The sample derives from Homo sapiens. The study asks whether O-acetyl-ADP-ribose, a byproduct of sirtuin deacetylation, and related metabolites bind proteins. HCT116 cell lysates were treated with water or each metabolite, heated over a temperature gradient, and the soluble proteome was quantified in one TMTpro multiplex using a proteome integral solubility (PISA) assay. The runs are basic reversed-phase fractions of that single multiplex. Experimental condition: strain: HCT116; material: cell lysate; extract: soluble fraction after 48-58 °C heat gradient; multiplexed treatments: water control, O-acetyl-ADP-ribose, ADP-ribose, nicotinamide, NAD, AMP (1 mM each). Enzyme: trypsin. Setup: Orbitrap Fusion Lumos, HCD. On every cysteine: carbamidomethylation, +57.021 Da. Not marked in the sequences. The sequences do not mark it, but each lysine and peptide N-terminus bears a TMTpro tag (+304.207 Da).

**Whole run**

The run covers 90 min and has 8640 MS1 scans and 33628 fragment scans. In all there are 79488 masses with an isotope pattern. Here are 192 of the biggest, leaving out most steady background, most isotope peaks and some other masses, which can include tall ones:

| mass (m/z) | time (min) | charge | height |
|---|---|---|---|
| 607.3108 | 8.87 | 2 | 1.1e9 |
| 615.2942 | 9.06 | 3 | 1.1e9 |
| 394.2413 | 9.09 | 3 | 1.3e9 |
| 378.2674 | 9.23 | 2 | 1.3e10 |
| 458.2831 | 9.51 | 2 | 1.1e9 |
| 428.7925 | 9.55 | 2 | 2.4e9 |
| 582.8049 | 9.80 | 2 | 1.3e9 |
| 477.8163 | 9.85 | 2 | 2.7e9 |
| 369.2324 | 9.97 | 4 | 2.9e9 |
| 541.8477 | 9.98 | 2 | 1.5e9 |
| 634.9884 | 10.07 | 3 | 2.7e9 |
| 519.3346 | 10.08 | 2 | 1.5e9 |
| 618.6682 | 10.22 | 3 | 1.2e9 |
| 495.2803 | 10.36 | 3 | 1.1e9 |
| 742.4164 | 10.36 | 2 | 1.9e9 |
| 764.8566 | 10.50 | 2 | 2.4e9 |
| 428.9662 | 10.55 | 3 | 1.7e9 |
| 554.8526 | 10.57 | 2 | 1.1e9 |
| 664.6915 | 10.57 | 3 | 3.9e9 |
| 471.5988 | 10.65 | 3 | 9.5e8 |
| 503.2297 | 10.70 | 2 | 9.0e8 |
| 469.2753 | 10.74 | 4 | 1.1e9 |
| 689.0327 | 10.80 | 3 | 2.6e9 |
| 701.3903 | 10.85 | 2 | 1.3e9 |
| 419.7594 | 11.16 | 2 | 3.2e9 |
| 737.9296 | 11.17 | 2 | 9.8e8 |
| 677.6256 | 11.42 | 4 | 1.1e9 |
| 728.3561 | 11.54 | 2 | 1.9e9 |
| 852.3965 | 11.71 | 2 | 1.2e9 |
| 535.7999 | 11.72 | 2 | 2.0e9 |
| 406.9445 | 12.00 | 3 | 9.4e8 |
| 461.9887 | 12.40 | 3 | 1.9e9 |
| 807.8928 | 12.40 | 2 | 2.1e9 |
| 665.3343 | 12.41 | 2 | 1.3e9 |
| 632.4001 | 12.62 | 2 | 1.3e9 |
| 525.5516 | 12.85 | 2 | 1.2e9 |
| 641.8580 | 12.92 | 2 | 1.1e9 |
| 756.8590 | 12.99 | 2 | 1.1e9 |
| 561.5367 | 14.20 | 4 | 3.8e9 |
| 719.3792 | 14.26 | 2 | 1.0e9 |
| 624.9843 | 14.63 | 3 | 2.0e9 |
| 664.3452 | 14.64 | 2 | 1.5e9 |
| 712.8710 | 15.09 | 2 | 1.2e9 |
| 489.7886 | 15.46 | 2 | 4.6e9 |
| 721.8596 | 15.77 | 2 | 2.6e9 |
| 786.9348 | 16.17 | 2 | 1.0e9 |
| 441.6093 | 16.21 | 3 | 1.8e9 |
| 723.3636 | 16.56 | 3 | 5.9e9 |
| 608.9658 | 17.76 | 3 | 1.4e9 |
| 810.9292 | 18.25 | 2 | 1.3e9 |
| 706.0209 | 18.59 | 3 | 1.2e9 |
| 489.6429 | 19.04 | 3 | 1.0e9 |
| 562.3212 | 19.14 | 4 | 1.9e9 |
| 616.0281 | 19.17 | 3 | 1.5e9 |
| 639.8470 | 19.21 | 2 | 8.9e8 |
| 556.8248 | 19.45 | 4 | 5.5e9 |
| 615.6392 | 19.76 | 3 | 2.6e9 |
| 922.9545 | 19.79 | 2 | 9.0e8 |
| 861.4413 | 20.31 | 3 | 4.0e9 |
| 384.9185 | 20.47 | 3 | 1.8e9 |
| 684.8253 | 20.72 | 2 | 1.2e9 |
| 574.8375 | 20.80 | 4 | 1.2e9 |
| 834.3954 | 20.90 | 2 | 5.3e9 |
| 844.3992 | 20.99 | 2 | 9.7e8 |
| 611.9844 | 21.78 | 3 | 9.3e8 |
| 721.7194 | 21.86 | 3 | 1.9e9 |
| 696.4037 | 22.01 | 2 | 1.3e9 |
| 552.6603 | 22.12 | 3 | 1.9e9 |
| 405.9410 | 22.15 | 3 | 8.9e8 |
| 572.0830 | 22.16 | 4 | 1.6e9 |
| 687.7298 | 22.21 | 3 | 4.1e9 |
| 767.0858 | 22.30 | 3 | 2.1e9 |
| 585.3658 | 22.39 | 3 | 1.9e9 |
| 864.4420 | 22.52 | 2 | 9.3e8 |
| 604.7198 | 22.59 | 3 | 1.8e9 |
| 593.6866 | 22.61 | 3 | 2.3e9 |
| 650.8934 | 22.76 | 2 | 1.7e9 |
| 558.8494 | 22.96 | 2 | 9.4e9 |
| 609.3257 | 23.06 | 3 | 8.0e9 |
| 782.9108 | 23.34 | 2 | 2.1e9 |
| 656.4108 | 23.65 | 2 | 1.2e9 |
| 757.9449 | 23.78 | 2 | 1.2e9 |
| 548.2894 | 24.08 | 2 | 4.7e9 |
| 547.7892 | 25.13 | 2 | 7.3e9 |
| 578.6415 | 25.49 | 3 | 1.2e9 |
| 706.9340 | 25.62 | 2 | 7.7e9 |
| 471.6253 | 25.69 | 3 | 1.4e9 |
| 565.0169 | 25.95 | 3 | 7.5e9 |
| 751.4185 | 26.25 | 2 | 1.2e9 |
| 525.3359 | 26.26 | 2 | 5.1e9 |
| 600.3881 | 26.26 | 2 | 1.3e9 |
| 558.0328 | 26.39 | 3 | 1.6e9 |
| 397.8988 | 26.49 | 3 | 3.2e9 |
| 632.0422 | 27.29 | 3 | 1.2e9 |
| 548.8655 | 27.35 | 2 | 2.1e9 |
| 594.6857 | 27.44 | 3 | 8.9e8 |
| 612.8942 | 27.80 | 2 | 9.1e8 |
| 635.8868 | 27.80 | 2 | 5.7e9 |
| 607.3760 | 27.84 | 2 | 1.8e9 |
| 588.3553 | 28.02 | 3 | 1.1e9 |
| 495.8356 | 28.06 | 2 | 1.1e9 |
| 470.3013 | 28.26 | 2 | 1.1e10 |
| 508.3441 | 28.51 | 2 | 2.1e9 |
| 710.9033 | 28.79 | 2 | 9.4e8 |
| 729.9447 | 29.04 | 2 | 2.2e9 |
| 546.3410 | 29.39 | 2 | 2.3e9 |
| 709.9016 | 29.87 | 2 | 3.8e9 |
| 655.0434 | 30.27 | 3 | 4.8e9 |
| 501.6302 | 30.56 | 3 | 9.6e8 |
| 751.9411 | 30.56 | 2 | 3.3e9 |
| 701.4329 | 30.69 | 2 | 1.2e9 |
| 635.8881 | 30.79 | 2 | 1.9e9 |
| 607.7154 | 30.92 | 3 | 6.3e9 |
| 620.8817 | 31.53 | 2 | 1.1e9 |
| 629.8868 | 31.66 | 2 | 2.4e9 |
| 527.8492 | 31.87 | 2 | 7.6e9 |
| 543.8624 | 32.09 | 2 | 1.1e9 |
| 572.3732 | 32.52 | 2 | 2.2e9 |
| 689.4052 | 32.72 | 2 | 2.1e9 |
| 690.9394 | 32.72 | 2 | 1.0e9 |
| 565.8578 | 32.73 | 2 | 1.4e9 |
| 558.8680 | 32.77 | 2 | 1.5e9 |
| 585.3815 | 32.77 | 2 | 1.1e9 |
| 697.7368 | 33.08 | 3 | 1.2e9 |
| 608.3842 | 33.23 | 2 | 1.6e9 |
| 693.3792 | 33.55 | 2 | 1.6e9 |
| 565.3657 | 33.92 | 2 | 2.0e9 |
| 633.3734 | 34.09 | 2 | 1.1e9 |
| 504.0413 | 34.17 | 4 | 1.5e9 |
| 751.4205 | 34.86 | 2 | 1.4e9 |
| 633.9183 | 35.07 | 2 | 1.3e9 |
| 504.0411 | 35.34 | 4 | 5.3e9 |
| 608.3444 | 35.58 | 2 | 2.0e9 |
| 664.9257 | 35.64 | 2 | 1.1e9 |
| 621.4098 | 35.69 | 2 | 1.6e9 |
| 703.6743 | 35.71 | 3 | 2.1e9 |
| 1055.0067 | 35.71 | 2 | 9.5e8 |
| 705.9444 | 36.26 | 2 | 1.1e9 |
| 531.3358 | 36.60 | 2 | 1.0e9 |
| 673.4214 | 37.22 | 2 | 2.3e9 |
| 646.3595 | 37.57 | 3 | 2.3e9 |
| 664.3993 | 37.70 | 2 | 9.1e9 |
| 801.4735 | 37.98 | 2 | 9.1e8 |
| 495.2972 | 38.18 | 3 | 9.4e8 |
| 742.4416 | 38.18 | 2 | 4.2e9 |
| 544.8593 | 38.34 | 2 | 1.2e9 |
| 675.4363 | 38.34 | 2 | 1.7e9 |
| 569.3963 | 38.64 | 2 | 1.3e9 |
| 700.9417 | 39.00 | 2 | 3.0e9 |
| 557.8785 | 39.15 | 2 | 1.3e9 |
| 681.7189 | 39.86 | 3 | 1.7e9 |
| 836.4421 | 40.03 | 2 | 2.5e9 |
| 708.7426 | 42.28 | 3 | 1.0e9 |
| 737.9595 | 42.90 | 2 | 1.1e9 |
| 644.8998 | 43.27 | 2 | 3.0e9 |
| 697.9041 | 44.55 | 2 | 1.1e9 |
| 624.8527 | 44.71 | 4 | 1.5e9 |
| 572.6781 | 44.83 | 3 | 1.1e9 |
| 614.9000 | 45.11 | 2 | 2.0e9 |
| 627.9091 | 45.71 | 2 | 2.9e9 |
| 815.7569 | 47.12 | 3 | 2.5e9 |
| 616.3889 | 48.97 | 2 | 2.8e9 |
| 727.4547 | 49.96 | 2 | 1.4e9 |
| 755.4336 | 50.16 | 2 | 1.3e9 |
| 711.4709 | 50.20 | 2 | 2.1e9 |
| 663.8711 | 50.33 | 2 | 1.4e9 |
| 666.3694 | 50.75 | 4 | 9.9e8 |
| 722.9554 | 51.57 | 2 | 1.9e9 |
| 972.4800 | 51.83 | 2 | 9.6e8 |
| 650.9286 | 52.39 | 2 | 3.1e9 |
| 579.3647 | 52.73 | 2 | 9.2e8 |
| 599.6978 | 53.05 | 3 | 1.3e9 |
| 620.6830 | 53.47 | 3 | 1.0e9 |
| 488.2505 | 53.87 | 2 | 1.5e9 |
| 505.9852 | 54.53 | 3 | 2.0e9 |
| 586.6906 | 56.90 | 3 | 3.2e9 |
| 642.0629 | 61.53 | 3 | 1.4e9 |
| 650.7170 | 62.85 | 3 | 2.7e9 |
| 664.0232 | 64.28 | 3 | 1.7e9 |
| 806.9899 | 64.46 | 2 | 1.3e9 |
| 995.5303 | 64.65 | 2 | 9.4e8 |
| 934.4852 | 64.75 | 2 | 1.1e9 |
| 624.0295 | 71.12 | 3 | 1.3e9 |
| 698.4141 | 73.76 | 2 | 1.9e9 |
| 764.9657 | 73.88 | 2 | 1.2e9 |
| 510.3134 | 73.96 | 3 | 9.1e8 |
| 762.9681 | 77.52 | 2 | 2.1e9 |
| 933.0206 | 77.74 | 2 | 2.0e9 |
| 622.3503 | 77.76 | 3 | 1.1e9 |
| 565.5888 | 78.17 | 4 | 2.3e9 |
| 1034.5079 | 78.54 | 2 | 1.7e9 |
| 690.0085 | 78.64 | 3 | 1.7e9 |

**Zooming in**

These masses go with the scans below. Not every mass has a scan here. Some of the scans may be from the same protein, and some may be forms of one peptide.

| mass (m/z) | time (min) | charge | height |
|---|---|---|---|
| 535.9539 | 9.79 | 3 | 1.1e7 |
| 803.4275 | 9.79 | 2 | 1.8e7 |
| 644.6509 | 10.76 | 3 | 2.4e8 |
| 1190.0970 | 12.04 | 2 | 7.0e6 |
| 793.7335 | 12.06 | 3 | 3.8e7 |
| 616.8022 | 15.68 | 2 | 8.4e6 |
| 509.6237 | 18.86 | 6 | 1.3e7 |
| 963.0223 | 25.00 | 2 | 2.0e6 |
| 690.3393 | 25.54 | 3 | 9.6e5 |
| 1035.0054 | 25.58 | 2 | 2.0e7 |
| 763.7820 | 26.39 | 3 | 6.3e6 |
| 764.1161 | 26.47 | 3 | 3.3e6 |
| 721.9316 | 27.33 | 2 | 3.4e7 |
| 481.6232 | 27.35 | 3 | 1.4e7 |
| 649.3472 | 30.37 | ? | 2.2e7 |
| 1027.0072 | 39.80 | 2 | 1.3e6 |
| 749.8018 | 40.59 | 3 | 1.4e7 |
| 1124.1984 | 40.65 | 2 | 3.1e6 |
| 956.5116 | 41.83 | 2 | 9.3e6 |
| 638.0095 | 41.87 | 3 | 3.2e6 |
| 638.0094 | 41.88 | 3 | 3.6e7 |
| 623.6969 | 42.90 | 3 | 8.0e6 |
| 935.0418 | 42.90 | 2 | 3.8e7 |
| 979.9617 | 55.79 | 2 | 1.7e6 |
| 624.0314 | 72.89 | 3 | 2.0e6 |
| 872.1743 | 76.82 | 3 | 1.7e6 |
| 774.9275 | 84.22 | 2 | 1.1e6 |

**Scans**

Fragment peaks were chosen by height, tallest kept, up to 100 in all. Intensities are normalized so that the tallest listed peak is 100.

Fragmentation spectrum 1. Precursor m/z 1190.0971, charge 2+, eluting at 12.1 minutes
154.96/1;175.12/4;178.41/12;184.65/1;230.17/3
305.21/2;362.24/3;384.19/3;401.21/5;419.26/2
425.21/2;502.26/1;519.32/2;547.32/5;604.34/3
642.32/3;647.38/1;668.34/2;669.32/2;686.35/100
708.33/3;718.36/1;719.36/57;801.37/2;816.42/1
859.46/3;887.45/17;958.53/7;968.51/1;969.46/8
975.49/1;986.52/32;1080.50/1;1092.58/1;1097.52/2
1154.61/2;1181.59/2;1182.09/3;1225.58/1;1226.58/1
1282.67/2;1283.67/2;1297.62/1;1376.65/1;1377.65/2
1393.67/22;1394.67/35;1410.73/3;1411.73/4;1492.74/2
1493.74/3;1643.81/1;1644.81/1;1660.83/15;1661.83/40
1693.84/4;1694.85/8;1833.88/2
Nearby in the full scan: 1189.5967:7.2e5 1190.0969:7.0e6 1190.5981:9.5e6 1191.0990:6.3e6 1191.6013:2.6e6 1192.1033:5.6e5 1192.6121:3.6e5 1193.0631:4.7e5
Annotation: 175.12 is y1; 305.21 is whole tag; 362.24 is b1; 384.19 is y3-NH3; 401.21 is y3; 419.26 is b2; 425.21 is PAQQ internal; 502.26 is y4; 519.32 is a3; 547.32 is b3; 604.34 is b4; 668.34 is y6-H2O; 669.32 is y6-NH3; 686.35 is y6; 719.36 is b5; 801.37 is y7; 816.42 is b6; 859.46 is a7; 887.45 is b7; 958.53 is a8; 968.51 is b8-H2O; 969.46 is y9; 986.52 is b8; 1080.50 is y10-NH3; 1097.52 is y10; 1154.61 is b10; 1181.59 is p-NH3 2+; 1182.09 is p-NH3 2+ isotope; 1225.58 is y11; 1226.58 is y11 isotope; 1282.67 is b11; 1283.67 is b11 isotope; 1376.65 is y13-NH3; 1377.65 is y13-NH3 isotope; 1393.67 is y13; 1394.67 is y13 isotope; 1410.73 is b12; 1411.73 is b12 isotope; 1492.74 is y14; 1643.81 is y16-NH3; 1644.81 is y16-NH3 isotope; 1660.83 is y16; 1693.84 is b15
Best match: GGQGDPAVPAQQPADPSTPER
Match confidence: secure, 99%

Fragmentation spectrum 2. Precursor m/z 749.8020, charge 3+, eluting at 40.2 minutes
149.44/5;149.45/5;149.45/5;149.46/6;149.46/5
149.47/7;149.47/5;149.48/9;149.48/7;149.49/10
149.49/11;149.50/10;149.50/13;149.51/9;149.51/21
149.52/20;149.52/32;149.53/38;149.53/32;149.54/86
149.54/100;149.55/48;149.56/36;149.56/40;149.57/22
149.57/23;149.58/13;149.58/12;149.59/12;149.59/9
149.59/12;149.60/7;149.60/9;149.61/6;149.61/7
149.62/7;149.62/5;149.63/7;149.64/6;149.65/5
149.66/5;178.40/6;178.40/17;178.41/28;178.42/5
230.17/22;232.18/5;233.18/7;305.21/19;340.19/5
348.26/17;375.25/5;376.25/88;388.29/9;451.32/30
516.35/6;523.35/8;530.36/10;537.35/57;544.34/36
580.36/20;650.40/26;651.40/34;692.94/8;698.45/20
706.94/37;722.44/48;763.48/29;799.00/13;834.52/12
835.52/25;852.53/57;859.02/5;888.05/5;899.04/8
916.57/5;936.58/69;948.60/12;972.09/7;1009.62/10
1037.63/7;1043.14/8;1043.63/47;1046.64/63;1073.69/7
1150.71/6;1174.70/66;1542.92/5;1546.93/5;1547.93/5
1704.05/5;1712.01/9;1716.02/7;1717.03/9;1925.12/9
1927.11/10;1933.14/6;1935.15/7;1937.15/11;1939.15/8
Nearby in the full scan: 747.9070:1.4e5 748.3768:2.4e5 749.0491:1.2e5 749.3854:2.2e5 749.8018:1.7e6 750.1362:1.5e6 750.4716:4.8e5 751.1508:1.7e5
Annotation: 305.21 is whole tag; 340.19 is PEL internal; 348.26 is a1; 376.25 is b1; 451.32 is y1; 516.35 is a3; 537.35 is b5 2+; 544.34 is b3; 580.36 is y2; 650.40 is b7 2+; 651.40 is y3; 698.45 is PAPK internal; 706.94 is b8 2+; 722.44 is y4; 763.48 is b9 2+; 799.00 is b10 2+; 834.52 is b11 2+; 835.52 is y5; 852.53 is y10 2+; 888.05 is y11 2+; 899.04 is b12 2+; 936.58 is y12 2+; 948.60 is y6; 1073.69 is b5; 1174.70 is y8; 1704.05 is y10
Best match: APAPKPELIAAEK
Match confidence: secure, 99%

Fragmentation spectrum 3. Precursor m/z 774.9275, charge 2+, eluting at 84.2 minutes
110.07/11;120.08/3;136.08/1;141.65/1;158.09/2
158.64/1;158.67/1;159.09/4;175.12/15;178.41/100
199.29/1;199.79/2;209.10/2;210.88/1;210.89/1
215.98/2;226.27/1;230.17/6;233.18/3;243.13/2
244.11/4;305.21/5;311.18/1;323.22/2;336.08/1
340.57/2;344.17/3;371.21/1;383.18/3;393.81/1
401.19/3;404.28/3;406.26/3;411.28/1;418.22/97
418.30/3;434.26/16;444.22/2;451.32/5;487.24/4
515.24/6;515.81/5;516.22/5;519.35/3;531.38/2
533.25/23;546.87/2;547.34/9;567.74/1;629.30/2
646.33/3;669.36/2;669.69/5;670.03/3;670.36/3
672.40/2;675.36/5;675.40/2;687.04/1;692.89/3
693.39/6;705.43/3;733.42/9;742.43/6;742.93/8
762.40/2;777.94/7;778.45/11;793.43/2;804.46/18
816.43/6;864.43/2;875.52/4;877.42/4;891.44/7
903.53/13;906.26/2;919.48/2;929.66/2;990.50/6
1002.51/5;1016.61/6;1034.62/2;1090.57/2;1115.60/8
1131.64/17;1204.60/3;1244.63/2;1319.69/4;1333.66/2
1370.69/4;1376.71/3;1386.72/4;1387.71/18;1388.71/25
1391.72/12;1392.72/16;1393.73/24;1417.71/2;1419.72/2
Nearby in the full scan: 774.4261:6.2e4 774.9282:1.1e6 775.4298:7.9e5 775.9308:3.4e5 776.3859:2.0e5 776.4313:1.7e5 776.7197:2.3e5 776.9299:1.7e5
Annotation: 158.09 is y1-NH3; 159.09 is W immonium; 175.12 is y1; 305.21 is whole tag; 344.17 is y2-NH3; 371.21 is LWA internal; 401.19 is y3-NH3; 406.26 is a1; 418.22 is y3; 434.26 is b1; 515.24 is y4-H2O; 516.22 is y4-NH3; 519.35 is a2; 533.25 is y4; 547.34 is b2; 629.30 is y5-NH3; 646.33 is y5; 705.43 is a3; 733.42 is b3; 804.46 is b4; 816.43 is y7; 875.52 is a5; 903.53 is b5; 1002.51 is y8; 1016.61 is b6; 1115.60 is y9; 1131.64 is b7
Best match: ELWAVLN[+0.9840]GWR
Match confidence: secure, 99%

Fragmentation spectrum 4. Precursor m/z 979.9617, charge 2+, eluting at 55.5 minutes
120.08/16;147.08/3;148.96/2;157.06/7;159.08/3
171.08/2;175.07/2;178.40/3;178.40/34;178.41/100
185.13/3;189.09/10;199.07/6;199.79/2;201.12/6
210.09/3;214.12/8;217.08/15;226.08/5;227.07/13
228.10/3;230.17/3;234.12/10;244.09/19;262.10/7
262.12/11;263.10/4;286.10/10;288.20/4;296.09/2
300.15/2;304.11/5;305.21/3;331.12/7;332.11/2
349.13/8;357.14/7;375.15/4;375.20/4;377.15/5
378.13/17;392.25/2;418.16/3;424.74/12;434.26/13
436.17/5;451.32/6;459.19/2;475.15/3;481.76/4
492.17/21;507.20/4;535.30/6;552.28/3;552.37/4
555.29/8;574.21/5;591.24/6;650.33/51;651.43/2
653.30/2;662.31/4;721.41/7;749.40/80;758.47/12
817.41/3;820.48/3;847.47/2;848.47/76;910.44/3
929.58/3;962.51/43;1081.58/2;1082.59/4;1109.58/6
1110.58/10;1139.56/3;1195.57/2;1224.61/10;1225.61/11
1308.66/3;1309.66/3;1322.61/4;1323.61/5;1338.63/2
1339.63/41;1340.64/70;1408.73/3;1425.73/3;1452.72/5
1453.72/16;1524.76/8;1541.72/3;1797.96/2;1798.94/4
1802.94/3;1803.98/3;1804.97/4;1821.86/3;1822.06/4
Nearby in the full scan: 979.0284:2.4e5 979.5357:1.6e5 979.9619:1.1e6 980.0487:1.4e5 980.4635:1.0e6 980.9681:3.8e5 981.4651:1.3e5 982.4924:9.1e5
Annotation: 120.08 is F immonium; 244.09 is y2-H2O; 262.10 is y2; 286.10 is SSE-H2O internal; 300.15 is DIA internal; 304.11 is SSE internal; 305.21 is whole tag; 331.12 is y3-H2O; 332.11 is y3-NH3; 349.13 is y3; 375.15 is ASSE internal; 377.15 is NFD internal; 378.13 is FDD internal; 418.16 is y4-H2O; 434.26 is b1; 436.17 is y4; 492.17 is NFDD internal; 507.20 is y5; 535.30 is b2; 650.33 is b3; 721.41 is a4; 749.40 is b4; 820.48 is a5; 848.47 is b5; 962.51 is b6; 1081.58 is a7; 1109.58 is b7; 1224.61 is b8; 1225.61 is b8 isotope; 1322.61 is b9-NH3; 1323.61 is b9-NH3 isotope; 1339.63 is b9; 1452.72 is b10
Best match: ETDVVNFDDIASSEN
Match confidence: secure, 99%

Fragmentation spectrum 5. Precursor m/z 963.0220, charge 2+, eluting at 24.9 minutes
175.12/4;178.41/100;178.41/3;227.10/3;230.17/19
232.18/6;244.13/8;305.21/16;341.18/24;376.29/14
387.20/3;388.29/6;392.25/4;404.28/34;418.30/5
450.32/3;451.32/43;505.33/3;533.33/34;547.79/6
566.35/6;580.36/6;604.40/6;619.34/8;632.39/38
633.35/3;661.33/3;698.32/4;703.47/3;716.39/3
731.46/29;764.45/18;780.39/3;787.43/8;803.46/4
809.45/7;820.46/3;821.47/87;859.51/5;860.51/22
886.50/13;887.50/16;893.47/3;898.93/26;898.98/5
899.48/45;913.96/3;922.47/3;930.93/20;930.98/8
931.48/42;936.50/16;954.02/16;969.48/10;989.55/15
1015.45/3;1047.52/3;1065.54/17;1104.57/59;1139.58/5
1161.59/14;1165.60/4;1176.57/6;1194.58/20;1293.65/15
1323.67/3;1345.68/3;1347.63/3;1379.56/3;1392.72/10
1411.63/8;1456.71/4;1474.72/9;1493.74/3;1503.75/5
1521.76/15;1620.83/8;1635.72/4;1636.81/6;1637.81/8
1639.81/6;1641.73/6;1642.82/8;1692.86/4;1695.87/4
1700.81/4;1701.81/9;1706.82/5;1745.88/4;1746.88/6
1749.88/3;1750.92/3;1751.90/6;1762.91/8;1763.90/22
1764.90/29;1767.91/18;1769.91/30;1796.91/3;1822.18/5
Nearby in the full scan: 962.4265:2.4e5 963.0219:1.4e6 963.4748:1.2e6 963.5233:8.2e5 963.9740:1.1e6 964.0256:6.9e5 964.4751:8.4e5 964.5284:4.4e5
Annotation: 305.21 is whole tag; 376.29 is a1; 404.28 is b1; 451.32 is y1; 505.33 is a2; 533.33 is b2; 580.36 is y2; 604.40 is a3; 632.39 is b3; 703.47 is a4; 731.46 is b4; 764.45 is y4; 803.46 is y5-H2O; 821.47 is y5; 860.51 is b5; 936.50 is y6; 954.02 is p-H2O 2+; 989.55 is b6; 1047.52 is y7-H2O; 1065.54 is y7; 1104.57 is b7; 1161.59 is b8; 1176.57 is y8-H2O; 1194.58 is y8; 1293.65 is y9; 1345.68 is b10; 1392.72 is y10; 1456.71 is b11-H2O; 1474.72 is b11; 1503.75 is y11-H2O; 1521.76 is y11
Best match: VEVVEEDGPSEK
Match confidence: secure, 99%

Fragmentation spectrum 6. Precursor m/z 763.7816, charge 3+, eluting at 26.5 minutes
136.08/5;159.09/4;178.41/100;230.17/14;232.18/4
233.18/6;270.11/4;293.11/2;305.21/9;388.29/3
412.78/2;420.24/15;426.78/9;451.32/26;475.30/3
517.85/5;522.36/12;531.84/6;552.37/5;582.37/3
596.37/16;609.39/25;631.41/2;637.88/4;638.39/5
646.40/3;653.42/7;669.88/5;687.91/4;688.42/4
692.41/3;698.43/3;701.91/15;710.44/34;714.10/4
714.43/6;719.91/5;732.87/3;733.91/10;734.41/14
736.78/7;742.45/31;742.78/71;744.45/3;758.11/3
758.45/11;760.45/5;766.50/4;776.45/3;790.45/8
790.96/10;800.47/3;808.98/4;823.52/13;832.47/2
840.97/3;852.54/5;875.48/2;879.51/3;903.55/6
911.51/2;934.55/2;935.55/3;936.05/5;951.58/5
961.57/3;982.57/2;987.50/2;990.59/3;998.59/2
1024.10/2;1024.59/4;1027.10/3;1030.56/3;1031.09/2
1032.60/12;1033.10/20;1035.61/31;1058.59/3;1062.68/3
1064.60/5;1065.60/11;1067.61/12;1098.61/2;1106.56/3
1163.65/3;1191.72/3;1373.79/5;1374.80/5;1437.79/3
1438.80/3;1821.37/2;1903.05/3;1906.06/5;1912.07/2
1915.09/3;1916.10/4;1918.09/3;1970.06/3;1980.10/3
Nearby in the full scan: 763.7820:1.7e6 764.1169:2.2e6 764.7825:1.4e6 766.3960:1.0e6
Annotation: 305.21 is whole tag; 420.24 is b1; 426.78 is b2 2+; 451.32 is y1; 475.30 is b3 2+; 522.36 is y2; 531.84 is b4 2+; 596.37 is b5 2+; 609.39 is y3; 669.88 is b6 2+; 710.44 is y4; 733.91 is b7 2+; 734.41 is b7 2+ isotope; 742.45 is p-CH4SO 3+; 742.78 is p-CH4SO 3+ isotope; 758.11 is p-NH3 3+; 790.45 is b8 2+; 790.96 is b8 2+ isotope; 823.52 is y5; 840.97 is b9 2+; 852.54 is b2; 875.48 is b10-H2O 2+; 903.55 is y11-CH4SO 2+; 934.55 is y6-NH3; 935.55 is y11 2+; 936.05 is y11 2+ isotope; 951.58 is y6; 1062.68 is b4; 1098.61 is y7; 1163.65 is y8-CH4SO; 1191.72 is b5; 1373.79 is y10-CH4SO; 1374.80 is y10-CH4SO isotope; 1437.79 is y10; 1438.80 is y10 isotope
Best match: DKPIEM[+15.9949]QLTSAK
Match confidence: secure, 99%

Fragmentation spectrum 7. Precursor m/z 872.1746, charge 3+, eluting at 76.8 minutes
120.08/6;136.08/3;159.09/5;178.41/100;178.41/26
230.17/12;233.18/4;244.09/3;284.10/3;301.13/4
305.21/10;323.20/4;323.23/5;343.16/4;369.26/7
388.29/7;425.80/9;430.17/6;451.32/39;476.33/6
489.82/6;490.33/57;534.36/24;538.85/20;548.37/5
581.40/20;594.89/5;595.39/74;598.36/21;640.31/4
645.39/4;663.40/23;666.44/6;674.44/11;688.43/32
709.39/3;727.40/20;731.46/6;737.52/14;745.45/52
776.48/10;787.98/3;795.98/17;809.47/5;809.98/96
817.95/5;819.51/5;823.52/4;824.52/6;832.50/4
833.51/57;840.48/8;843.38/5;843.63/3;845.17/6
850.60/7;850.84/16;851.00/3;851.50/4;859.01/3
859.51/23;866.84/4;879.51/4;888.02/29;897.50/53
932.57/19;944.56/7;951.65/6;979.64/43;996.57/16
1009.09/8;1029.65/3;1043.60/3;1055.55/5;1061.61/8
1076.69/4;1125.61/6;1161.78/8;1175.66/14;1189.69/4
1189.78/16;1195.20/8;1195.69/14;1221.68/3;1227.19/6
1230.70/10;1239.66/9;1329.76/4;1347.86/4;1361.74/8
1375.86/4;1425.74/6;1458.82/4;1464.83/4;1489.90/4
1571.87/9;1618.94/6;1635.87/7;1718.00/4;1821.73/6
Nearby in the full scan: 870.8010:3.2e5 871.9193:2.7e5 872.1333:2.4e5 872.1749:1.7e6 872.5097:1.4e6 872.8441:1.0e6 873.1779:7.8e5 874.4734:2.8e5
Annotation: 159.09 is W immonium; 244.09 is NE internal; 301.13 is WN internal; 305.21 is whole tag; 343.16 is NEV internal; 369.26 is b1 2+; 425.80 is b2 2+; 430.17 is WNE internal; 451.32 is y1; 490.33 is b3 2+; 534.36 is y2-CH4SO; 538.85 is b4 2+; 595.39 is b5 2+; 598.36 is y2; 640.31 is PIWNE internal; 663.40 is y3-CH4SO; 688.43 is b6 2+; 709.39 is y3-H2O; 727.40 is y3; 737.52 is b1; 745.45 is b7 2+; 776.48 is y4-CH4SO; 809.98 is b8 2+; 833.51 is y5-CH4SO; 840.48 is y4; 850.60 is b2; 850.84 is p-CH4SO 3+; 851.00 is b9-NH3 2+; 851.50 is b9-NH3 2+ isotope; 859.51 is b9 2+; 888.02 is b10 2+; 897.50 is y5; 932.57 is y6-CH4SO; 944.56 is b11 2+; 951.65 is a3; 979.64 is b3; 996.57 is y6; 1009.09 is b12 2+; 1061.61 is y7-CH4SO; 1076.69 is b4; 1125.61 is y7; 1161.78 is a5; 1175.66 is y8-CH4SO; 1189.78 is b5; 1239.66 is y8; 1347.86 is a6; 1361.74 is y9-CH4SO; 1375.86 is b6; 1425.74 is y9; 1489.90 is b7; 1571.87 is y11-CH4SO; 1618.94 is b8; 1635.87 is y11; 1718.00 is b9
Best match: KLEPIWNEVGLEM[+15.9949]K
Match confidence: secure, 99%

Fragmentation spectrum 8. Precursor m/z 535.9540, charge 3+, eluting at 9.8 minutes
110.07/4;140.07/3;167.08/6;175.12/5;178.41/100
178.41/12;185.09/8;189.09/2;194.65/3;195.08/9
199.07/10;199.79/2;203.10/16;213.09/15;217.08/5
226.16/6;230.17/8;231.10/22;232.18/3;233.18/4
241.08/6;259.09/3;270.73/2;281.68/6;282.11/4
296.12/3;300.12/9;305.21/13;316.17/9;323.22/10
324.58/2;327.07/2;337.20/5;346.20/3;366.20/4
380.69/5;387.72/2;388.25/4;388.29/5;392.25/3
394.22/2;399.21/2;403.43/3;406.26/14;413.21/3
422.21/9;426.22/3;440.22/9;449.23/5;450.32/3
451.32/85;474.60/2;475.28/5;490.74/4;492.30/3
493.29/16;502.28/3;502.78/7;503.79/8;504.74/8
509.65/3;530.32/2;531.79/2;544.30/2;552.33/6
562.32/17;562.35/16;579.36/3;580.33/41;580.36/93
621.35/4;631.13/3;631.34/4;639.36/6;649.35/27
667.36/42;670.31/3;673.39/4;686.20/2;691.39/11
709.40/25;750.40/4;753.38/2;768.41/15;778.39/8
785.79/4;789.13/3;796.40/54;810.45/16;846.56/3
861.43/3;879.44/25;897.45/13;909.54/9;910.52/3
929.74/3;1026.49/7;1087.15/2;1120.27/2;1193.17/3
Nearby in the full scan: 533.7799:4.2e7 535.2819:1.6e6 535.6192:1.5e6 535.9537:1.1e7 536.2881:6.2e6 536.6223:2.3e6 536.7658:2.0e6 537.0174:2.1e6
Annotation: 189.09 is SE-CO internal; 199.07 is SE-H2O internal; 203.10 is ET-CO internal; 213.09 is ET-H2O internal; 217.08 is SE internal; 226.16 is y1 2+; 231.10 is ET internal; 241.08 is EE-H2O internal; 259.09 is EE internal; 281.68 is y2-H2O 2+; 305.21 is whole tag; 346.20 is y3-H2O 2+; 406.26 is b1; 451.32 is y1; 475.28 is b2-H2O; 493.29 is b2; 552.33 is a3; 562.32 is b3-H2O; 562.35 is y2-H2O; 580.33 is b3; 580.36 is y2; 639.36 is a4; 649.35 is b4-H2O; 667.36 is b4; 691.39 is y3-H2O; 709.40 is y3; 768.41 is a5; 778.39 is b5-H2O; 796.40 is b5; 810.45 is y4; 879.44 is b6-H2O; 897.45 is b6; 1026.49 is b7
Best match: TSSSETEEK
Match confidence: secure, 99%

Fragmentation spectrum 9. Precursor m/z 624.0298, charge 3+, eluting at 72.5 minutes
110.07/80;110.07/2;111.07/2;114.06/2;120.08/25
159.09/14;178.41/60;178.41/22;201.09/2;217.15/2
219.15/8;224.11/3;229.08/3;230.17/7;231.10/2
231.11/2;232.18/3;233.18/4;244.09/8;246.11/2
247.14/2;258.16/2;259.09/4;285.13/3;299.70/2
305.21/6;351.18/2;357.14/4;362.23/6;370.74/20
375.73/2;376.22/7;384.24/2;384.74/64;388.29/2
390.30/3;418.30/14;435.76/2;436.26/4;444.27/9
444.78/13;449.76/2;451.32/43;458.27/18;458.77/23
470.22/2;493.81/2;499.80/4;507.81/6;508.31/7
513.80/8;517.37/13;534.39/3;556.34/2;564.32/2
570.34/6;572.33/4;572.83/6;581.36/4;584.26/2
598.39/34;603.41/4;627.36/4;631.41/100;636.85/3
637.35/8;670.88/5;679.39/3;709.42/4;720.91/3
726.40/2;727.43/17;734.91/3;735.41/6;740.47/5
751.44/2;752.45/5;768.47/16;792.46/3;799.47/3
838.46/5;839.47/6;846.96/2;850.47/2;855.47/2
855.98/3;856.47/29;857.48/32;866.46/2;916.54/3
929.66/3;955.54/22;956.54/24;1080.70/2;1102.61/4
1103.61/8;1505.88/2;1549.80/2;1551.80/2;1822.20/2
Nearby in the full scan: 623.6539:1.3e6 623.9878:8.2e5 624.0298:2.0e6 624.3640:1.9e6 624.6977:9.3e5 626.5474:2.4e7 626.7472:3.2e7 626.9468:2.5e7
Annotation: 110.07 is H immonium; 120.08 is F immonium; 219.15 is FV-CO internal; 231.10 is EE-CO internal; 247.14 is FV internal; 259.09 is EE internal; 285.13 is HF internal; 299.70 is y2 2+; 305.21 is whole tag; 351.18 is VNH internal; 375.73 is b4-H2O 2+; 376.22 is b4-NH3 2+; 384.74 is b4 2+; 390.30 is a1; 418.30 is b1; 449.76 is b5-NH3 2+; 451.32 is y1; 458.27 is b5 2+; 507.81 is b6 2+; 508.31 is b6 2+ isotope; 517.37 is b2; 572.33 is b7 2+; 581.36 is y2-NH3; 598.39 is y2; 603.41 is a3; 631.41 is b3; 636.85 is b8 2+; 709.42 is y3-H2O; 727.43 is y3; 740.47 is a4; 751.44 is b4-NH3; 768.47 is b4; 838.46 is y4-H2O; 856.47 is y4; 955.54 is y5; 956.54 is y5 isotope; 1102.61 is y6
Best match: LVNHFVEEFK
Match confidence: secure, 99%

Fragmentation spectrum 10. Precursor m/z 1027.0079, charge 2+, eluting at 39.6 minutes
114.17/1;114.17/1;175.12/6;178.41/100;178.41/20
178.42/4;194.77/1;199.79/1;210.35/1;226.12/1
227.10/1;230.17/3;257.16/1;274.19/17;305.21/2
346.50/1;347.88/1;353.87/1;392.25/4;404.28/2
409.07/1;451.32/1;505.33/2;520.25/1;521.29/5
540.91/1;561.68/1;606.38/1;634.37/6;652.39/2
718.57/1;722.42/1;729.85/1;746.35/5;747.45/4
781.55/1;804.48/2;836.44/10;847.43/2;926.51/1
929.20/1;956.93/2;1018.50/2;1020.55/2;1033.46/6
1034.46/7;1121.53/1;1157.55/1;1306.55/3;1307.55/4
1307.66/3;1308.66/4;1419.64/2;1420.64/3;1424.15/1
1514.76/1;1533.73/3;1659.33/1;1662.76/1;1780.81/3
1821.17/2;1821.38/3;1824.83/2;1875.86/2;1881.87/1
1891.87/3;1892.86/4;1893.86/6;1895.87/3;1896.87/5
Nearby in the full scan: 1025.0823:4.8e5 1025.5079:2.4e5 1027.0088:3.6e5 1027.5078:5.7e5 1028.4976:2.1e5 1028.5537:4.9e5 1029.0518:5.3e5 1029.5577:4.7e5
Annotation: 175.12 is y1; 257.16 is y2-NH3; 274.19 is y2; 305.21 is whole tag; 392.25 is b1; 520.25 is y4; 521.29 is b2; 606.38 is a3; 634.37 is b3; 746.35 is y6; 747.45 is b4; 804.48 is b5; 1018.50 is p-NH3 2+; 1020.55 is b7; 1033.46 is y9; 1034.46 is y9 isotope; 1306.55 is y12; 1307.55 is y12 isotope; 1307.66 is b10; 1308.66 is b10 isotope; 1419.64 is y13
Best match: SELLGTDSAEPEMDVR
Match confidence: secure, 99%

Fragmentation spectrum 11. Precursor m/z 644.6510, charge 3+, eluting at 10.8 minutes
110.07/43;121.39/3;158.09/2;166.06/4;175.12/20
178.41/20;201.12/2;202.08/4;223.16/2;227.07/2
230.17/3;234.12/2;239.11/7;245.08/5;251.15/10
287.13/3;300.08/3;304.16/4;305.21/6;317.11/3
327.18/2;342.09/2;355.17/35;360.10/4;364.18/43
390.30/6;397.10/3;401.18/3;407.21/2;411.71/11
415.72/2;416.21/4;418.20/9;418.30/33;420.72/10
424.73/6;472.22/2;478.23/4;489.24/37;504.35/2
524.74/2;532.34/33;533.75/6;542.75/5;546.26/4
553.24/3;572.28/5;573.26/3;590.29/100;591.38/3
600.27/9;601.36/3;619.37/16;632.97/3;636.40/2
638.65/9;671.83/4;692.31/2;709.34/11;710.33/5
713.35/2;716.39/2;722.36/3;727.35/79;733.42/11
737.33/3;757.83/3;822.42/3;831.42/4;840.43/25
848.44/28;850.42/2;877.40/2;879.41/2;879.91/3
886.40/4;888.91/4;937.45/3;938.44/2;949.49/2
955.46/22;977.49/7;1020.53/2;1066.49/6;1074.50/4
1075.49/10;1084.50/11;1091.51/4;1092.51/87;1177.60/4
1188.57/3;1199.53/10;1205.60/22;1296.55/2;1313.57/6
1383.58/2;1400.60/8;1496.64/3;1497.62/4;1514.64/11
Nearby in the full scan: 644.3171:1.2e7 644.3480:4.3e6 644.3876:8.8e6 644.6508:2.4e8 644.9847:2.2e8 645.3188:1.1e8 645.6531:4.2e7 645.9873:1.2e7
Annotation: 110.07 is H immonium; 158.09 is y1-NH3; 175.12 is y1; 202.08 is NS internal; 223.16 is IH-CO internal; 227.07 is DE-H2O internal; 239.11 is HT internal; 245.08 is DE internal; 251.15 is IH internal; 287.13 is y2-NH3; 304.16 is y2; 305.21 is whole tag; 317.11 is SND internal; 342.09 is DED-H2O internal; 355.17 is y6-H2O 2+; 360.10 is DED internal; 364.18 is y6 2+; 390.30 is a1; 401.18 is y3-NH3; 411.71 is y7-H2O 2+; 418.20 is y3; 418.30 is b1; 420.72 is y7 2+; 472.22 is y4-NH3; 478.23 is y8 2+; 489.24 is y4; 504.35 is a2; 532.34 is b2; 533.75 is y9-H2O 2+; 542.75 is y9 2+; 572.28 is y5-H2O; 573.26 is y5-NH3; 590.29 is y5; 591.38 is a3; 600.27 is y10 2+; 601.36 is b3-H2O; 619.37 is b3; 638.65 is p-H2O 3+; 671.83 is b9 2+; 709.34 is y6-H2O; 710.33 is y6-NH3; 713.35 is b10-H2O 2+; 716.39 is b4-NH3; 722.36 is b10 2+; 727.35 is y6; 733.42 is b4; 757.83 is y13 2+; 822.42 is y7-H2O; 831.42 is b5-NH3; 840.43 is y7; 848.44 is b5; 879.41 is b13 2+; 879.91 is b13 2+ isotope; 937.45 is y8-H2O; 938.44 is y8-NH3; 949.49 is a6; 955.46 is y8; 977.49 is b6; 1066.49 is y9-H2O; 1074.50 is b7-H2O; 1075.49 is b7-NH3; 1084.50 is y9; 1092.51 is b7; 1177.60 is a8; 1188.57 is b8-NH3; 1199.53 is y10; 1205.60 is b8; 1296.55 is y11-NH3; 1313.57 is y11; 1383.58 is y12-NH3; 1400.60 is y12; 1496.64 is y13-H2O; 1497.62 is y13-NH3; 1514.64 is y13
Best match: LNSNDEDIHTANER
Match confidence: secure, 99%

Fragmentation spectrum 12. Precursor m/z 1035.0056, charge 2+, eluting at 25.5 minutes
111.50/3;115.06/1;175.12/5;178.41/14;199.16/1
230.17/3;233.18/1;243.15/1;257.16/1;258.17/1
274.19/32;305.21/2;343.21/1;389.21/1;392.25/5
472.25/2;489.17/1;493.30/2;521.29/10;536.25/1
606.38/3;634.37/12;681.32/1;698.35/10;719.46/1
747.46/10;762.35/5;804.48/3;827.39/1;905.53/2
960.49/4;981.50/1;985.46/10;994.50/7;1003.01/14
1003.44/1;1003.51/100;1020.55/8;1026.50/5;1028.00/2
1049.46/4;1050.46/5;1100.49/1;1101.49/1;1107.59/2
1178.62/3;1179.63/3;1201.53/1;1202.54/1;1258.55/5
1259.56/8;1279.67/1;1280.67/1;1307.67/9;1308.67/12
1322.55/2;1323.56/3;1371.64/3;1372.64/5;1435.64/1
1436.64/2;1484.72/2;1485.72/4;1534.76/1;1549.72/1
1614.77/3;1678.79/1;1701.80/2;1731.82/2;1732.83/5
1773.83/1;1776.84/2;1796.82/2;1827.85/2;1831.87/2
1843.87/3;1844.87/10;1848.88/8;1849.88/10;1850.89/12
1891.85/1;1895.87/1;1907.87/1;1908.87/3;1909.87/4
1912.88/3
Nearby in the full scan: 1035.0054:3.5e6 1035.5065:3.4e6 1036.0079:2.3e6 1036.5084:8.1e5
Relative to scan 10, the neutral mass is about 16.00 Da heavier. Shared peaks include that scan's b2, b3, b4, b5, b7, b10, y1 and y2. Shifted by that mass: scan 10's y4 to 536.25, y6 to 762.35, y9 to 1049.46, y12 to 1322.55, y13 to 1435.64.
Annotation: 175.12 is y1; 257.16 is y2-NH3; 274.19 is y2; 305.21 is whole tag; 389.21 is y3; 392.25 is b1; 472.25 is y4-CH4SO; 489.17 is PEM[+15.9949]D internal; 493.30 is a2; 521.29 is b2; 536.25 is y4; 606.38 is a3; 634.37 is b3; 698.35 is y6-CH4SO; 719.46 is a4; 747.46 is b4; 762.35 is y6; 804.48 is b5; 827.39 is y7-CH4SO; 905.53 is b6; 985.46 is y9-CH4SO; 1003.01 is p-CH4SO 2+; 1020.55 is b7; 1026.50 is p-NH3 2+; 1049.46 is y9; 1050.46 is y9 isotope; 1100.49 is y10-CH4SO; 1101.49 is y10-CH4SO isotope; 1107.59 is b8; 1178.62 is b9; 1179.63 is b9 isotope; 1201.53 is y11-CH4SO; 1202.54 is y11-CH4SO isotope; 1258.55 is y12-CH4SO; 1259.56 is y12-CH4SO isotope; 1279.67 is a10; 1280.67 is a10 isotope; 1307.67 is b10; 1308.67 is b10 isotope; 1322.55 is y12; 1323.56 is y12 isotope; 1371.64 is y13-CH4SO; 1372.64 is y13-CH4SO isotope; 1435.64 is y13; 1484.72 is y14-CH4SO; 1731.82 is b14-CH4SO
Best match: SELLGTDSAEPEM[+15.9949]DVR
Match confidence: secure, 99%

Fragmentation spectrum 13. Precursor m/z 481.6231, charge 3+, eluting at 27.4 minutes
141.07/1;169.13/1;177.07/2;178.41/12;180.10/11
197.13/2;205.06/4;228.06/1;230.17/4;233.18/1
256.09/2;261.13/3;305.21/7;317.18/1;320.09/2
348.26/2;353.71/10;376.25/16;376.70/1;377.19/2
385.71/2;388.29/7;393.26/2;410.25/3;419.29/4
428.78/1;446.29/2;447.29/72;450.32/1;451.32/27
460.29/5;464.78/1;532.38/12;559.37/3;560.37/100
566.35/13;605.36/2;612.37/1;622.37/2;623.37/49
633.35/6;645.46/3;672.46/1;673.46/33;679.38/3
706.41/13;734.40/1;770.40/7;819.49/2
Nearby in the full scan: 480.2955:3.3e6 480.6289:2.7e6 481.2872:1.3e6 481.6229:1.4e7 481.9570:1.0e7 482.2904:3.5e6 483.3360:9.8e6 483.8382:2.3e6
Annotation: 177.07 is M[+15.9949]G-CO internal; 205.06 is M[+15.9949]G internal; 261.13 is LM[+15.9949] internal; 305.21 is whole tag; 320.09 is M[+15.9949]GD internal; 348.26 is a1; 353.71 is y4-CH4SO 2+; 376.25 is b1; 376.70 is y4-H2O 2+; 377.19 is y4-NH3 2+; 385.71 is y4 2+; 419.29 is a2; 447.29 is b2; 451.32 is y1; 460.29 is p-CH4SO 3+; 532.38 is a3; 560.37 is b3; 566.35 is y2; 605.36 is y3-H2O; 623.37 is y3; 645.46 is a4; 673.46 is b4; 706.41 is y4-CH4SO; 770.40 is y4; 819.49 is y5-CH4SO
Best match: AAILM[+15.9949]GDK
Match confidence: secure, 99%

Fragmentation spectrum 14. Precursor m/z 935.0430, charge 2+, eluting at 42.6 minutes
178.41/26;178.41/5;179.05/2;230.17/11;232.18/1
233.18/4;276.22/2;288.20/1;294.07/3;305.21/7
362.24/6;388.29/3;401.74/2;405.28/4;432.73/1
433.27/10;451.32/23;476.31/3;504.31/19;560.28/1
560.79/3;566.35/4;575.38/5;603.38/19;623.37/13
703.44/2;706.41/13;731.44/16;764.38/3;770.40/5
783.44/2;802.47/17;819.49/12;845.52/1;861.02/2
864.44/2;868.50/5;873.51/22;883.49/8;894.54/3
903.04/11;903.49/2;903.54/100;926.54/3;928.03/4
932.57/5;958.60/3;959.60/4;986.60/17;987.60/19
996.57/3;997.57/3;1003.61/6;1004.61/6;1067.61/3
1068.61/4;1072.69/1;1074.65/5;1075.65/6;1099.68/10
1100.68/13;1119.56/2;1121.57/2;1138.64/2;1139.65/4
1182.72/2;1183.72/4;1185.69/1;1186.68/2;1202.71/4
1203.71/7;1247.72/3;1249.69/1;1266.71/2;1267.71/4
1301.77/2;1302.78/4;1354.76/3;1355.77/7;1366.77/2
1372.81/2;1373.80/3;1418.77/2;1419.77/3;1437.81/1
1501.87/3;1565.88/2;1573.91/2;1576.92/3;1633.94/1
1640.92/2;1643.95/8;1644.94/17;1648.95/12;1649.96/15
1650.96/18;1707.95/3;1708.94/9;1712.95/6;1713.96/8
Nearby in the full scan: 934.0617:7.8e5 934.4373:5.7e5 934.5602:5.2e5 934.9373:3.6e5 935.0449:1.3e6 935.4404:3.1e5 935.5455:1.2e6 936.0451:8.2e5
Compared with scan 13, the neutral mass is about 426.22 Da heavier. Recurring here: that scan's y1, y2, y3 and y4. Moved by the same mass: scan 13's b1 to 802.47 (b6 here), b2 to 873.51 (b7 here), b3 to 986.60 (b8 here), b4 to 1099.68 (b9 here).
Annotation: 305.21 is whole tag; 362.24 is b1; 405.28 is a2; 433.27 is b2; 451.32 is y1; 476.31 is a3; 504.31 is b3; 566.35 is y2; 575.38 is a4; 603.38 is b4; 623.37 is y3; 703.44 is a5; 706.41 is y4-CH4SO; 731.44 is b5; 770.40 is y4; 802.47 is b6; 819.49 is y5-CH4SO; 845.52 is a7; 873.51 is b7; 883.49 is y5; 903.04 is p-CH4SO 2+; 932.57 is y6-CH4SO; 958.60 is a8; 986.60 is b8; 987.60 is b8 isotope; 996.57 is y6; 997.57 is y6 isotope; 1003.61 is y7-CH4SO; 1004.61 is y7-CH4SO isotope; 1067.61 is y7; 1074.65 is y8-CH4SO; 1075.65 is y8-CH4SO isotope; 1099.68 is b9; 1138.64 is y8; 1182.72 is b10-CH4SO; 1202.71 is y9-CH4SO; 1266.71 is y9; 1301.77 is y10-CH4SO; 1354.76 is b12-CH4SO; 1372.81 is y11-CH4SO; 1418.77 is b12
Best match: GAAVQAAILM[+15.9949]GDK
Match confidence: secure, 99%

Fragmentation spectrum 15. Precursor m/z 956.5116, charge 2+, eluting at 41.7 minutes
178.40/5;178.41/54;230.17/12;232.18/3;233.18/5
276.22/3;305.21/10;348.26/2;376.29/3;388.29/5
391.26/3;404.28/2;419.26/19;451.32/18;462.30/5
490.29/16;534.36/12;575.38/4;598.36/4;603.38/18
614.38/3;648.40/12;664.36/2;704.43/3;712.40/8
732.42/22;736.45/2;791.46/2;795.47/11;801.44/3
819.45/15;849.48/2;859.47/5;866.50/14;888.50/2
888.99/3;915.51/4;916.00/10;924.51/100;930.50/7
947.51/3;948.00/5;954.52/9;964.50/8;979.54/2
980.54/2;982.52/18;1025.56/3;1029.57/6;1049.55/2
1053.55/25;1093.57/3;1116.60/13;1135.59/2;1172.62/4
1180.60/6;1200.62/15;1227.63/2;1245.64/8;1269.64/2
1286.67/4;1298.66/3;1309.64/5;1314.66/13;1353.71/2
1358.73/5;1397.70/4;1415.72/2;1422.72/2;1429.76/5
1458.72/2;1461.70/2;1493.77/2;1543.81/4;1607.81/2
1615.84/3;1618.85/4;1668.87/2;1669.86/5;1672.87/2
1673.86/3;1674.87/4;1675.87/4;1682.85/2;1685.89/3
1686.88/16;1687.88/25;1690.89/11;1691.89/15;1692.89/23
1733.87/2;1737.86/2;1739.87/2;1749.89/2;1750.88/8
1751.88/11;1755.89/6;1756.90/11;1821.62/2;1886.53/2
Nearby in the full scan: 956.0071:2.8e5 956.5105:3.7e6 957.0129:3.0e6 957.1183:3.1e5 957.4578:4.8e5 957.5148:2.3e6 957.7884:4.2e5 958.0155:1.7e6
Annotation: 305.21 is whole tag; 391.26 is a1; 419.26 is b1; 451.32 is y1; 462.30 is a2; 490.29 is b2; 534.36 is y2-CH4SO; 575.38 is a3; 598.36 is y2; 603.38 is b3; 648.40 is y3-CH4SO; 704.43 is a4; 712.40 is y3; 732.42 is b4; 791.46 is a5; 795.47 is y4-CH4SO; 801.44 is b5-H2O; 819.45 is b5; 859.47 is y4; 866.50 is y5-CH4SO; 924.51 is p-CH4SO 2+; 930.50 is y5; 947.51 is p-H2O 2+; 948.00 is p-NH3 2+; 954.52 is a6; 964.50 is b6-H2O; 982.52 is b6; 1025.56 is a7; 1029.57 is y6-CH4SO; 1053.55 is b7; 1093.57 is y6; 1116.60 is y7-CH4SO; 1172.62 is a8; 1180.60 is y7; 1200.62 is b8; 1245.64 is y8-CH4SO; 1286.67 is a9; 1309.64 is y8; 1314.66 is b9; 1358.73 is y9-CH4SO; 1397.70 is b10-CH4SO; 1422.72 is y9; 1429.76 is y10-CH4SO; 1461.70 is b10; 1493.77 is y10
Best match: NALESYAFNM[+15.9949]K
Match confidence: secure, 99%

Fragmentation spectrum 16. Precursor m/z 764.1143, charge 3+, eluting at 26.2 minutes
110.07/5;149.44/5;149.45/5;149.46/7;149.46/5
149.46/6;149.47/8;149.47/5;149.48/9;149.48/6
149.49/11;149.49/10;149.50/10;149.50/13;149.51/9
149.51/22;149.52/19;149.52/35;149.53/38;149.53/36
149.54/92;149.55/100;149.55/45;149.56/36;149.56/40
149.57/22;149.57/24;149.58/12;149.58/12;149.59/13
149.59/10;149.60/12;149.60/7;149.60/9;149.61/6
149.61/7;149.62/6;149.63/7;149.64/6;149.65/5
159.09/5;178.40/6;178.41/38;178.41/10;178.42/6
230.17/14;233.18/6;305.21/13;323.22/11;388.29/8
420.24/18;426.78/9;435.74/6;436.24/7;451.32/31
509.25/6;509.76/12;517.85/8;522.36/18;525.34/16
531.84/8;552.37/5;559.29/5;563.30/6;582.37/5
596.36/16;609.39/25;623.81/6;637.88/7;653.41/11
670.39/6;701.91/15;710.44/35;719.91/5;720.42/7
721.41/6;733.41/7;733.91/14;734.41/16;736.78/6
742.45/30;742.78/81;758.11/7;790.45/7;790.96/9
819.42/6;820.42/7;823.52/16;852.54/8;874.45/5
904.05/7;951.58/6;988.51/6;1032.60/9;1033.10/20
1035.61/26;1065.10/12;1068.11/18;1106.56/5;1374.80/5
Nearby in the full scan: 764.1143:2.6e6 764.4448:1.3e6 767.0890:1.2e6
Annotation: 305.21 is whole tag; 420.24 is b1; 426.78 is b2 2+; 451.32 is y1; 522.36 is y2; 531.84 is b4 2+; 596.36 is b5 2+; 609.39 is y3; 710.44 is y4; 733.91 is b7 2+; 734.41 is b7 2+ isotope; 742.45 is p-CH4SO 3+; 742.78 is p-CH4SO 3+ isotope; 758.11 is p-NH3 3+; 790.45 is b8 2+; 790.96 is b8 2+ isotope; 823.52 is y5; 852.54 is b2; 951.58 is y6
Best match: DKPIEM[+15.9949]QLTSAK with an M+1 precursor
Match confidence: probable, 90%

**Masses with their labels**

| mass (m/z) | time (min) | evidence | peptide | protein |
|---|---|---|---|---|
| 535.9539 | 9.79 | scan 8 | TSSSETEEK | CD2AP |
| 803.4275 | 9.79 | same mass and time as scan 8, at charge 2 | TSSSETEEK | CD2AP |
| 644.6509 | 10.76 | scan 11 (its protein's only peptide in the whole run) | LNSNDEDIHTANER | ASL (rests on one peptide) |
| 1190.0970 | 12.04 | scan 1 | GGQGDPAVPAQQPADPSTPER | ZNF185 |
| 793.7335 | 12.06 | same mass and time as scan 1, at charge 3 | GGQGDPAVPAQQPADPSTPER | ZNF185 |
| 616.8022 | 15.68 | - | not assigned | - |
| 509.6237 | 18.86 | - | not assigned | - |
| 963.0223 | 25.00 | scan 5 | VEVVEEDGPSEK | ZNF185 |
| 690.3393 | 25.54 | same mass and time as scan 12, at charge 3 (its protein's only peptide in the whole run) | SELLGTDSAEPEM[+15.9949]DVR | USE1 (rests on one peptide) |
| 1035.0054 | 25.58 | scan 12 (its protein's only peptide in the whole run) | SELLGTDSAEPEM[+15.9949]DVR | USE1 (rests on one peptide) |
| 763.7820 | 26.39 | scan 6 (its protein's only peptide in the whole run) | DKPIEM[+15.9949]QLTSAK | ARMC8 (rests on one peptide) |
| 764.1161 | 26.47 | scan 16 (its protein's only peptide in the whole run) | DKPIEM[+15.9949]QLTSAK with an M+1 precursor | ARMC8 (rests on one peptide) |
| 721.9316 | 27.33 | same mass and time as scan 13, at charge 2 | AAILM[+15.9949]GDK | HSPA1A (or a close relative) |
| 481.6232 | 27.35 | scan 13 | AAILM[+15.9949]GDK | HSPA1A (or a close relative) |
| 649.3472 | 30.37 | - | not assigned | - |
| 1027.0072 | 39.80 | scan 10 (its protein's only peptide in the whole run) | SELLGTDSAEPEMDVR | USE1 (rests on one peptide) |
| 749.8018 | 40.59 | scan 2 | APAPKPELIAAEK | CD2AP |
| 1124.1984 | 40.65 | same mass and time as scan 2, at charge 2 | APAPKPELIAAEK | CD2AP |
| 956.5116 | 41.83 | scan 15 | NALESYAFNM[+15.9949]K | HSPA1A (or a close relative) |
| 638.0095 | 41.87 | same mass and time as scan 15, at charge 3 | NALESYAFNM[+15.9949]K | HSPA1A (or a close relative) |
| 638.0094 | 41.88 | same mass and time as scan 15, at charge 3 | NALESYAFNM[+15.9949]K | HSPA1A (or a close relative) |
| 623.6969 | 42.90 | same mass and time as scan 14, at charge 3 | GAAVQAAILM[+15.9949]GDK | HSPA1A (or a close relative) |
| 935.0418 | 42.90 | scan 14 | GAAVQAAILM[+15.9949]GDK | HSPA1A (or a close relative) |
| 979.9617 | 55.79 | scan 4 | ETDVVNFDDIASSEN | CD2AP |
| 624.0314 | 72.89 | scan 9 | LVNHFVEEFK | HSPA1A |
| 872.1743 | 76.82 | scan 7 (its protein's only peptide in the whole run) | KLEPIWNEVGLEM[+15.9949]K | TMX3 (rests on one peptide) |
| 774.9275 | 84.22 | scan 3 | ELWAVLN[+0.9840]GWR | SRI |

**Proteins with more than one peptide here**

- Scans 1 and 5: 2 peptides of Zinc finger protein 185 (ZNF185, O15231). These scans cover residues 219-230 and 430-450 of its 689 residues.
- Scans 2, 4 and 8: 3 peptides of CD2-associated protein (CD2AP, Q9Y5K6). These scans cover residues 231-239, 347-359 and 471-485 of its 639 residues.
- Scans 9, 13, 14 and 15: 4 peptides of Heat shock 70 kDa protein 1A (HSPA1A, P0DMV8). These scans cover residues 237-246, 372-384 and 540-550 of its 641 residues. 3 of the peptides could also come from a close relative.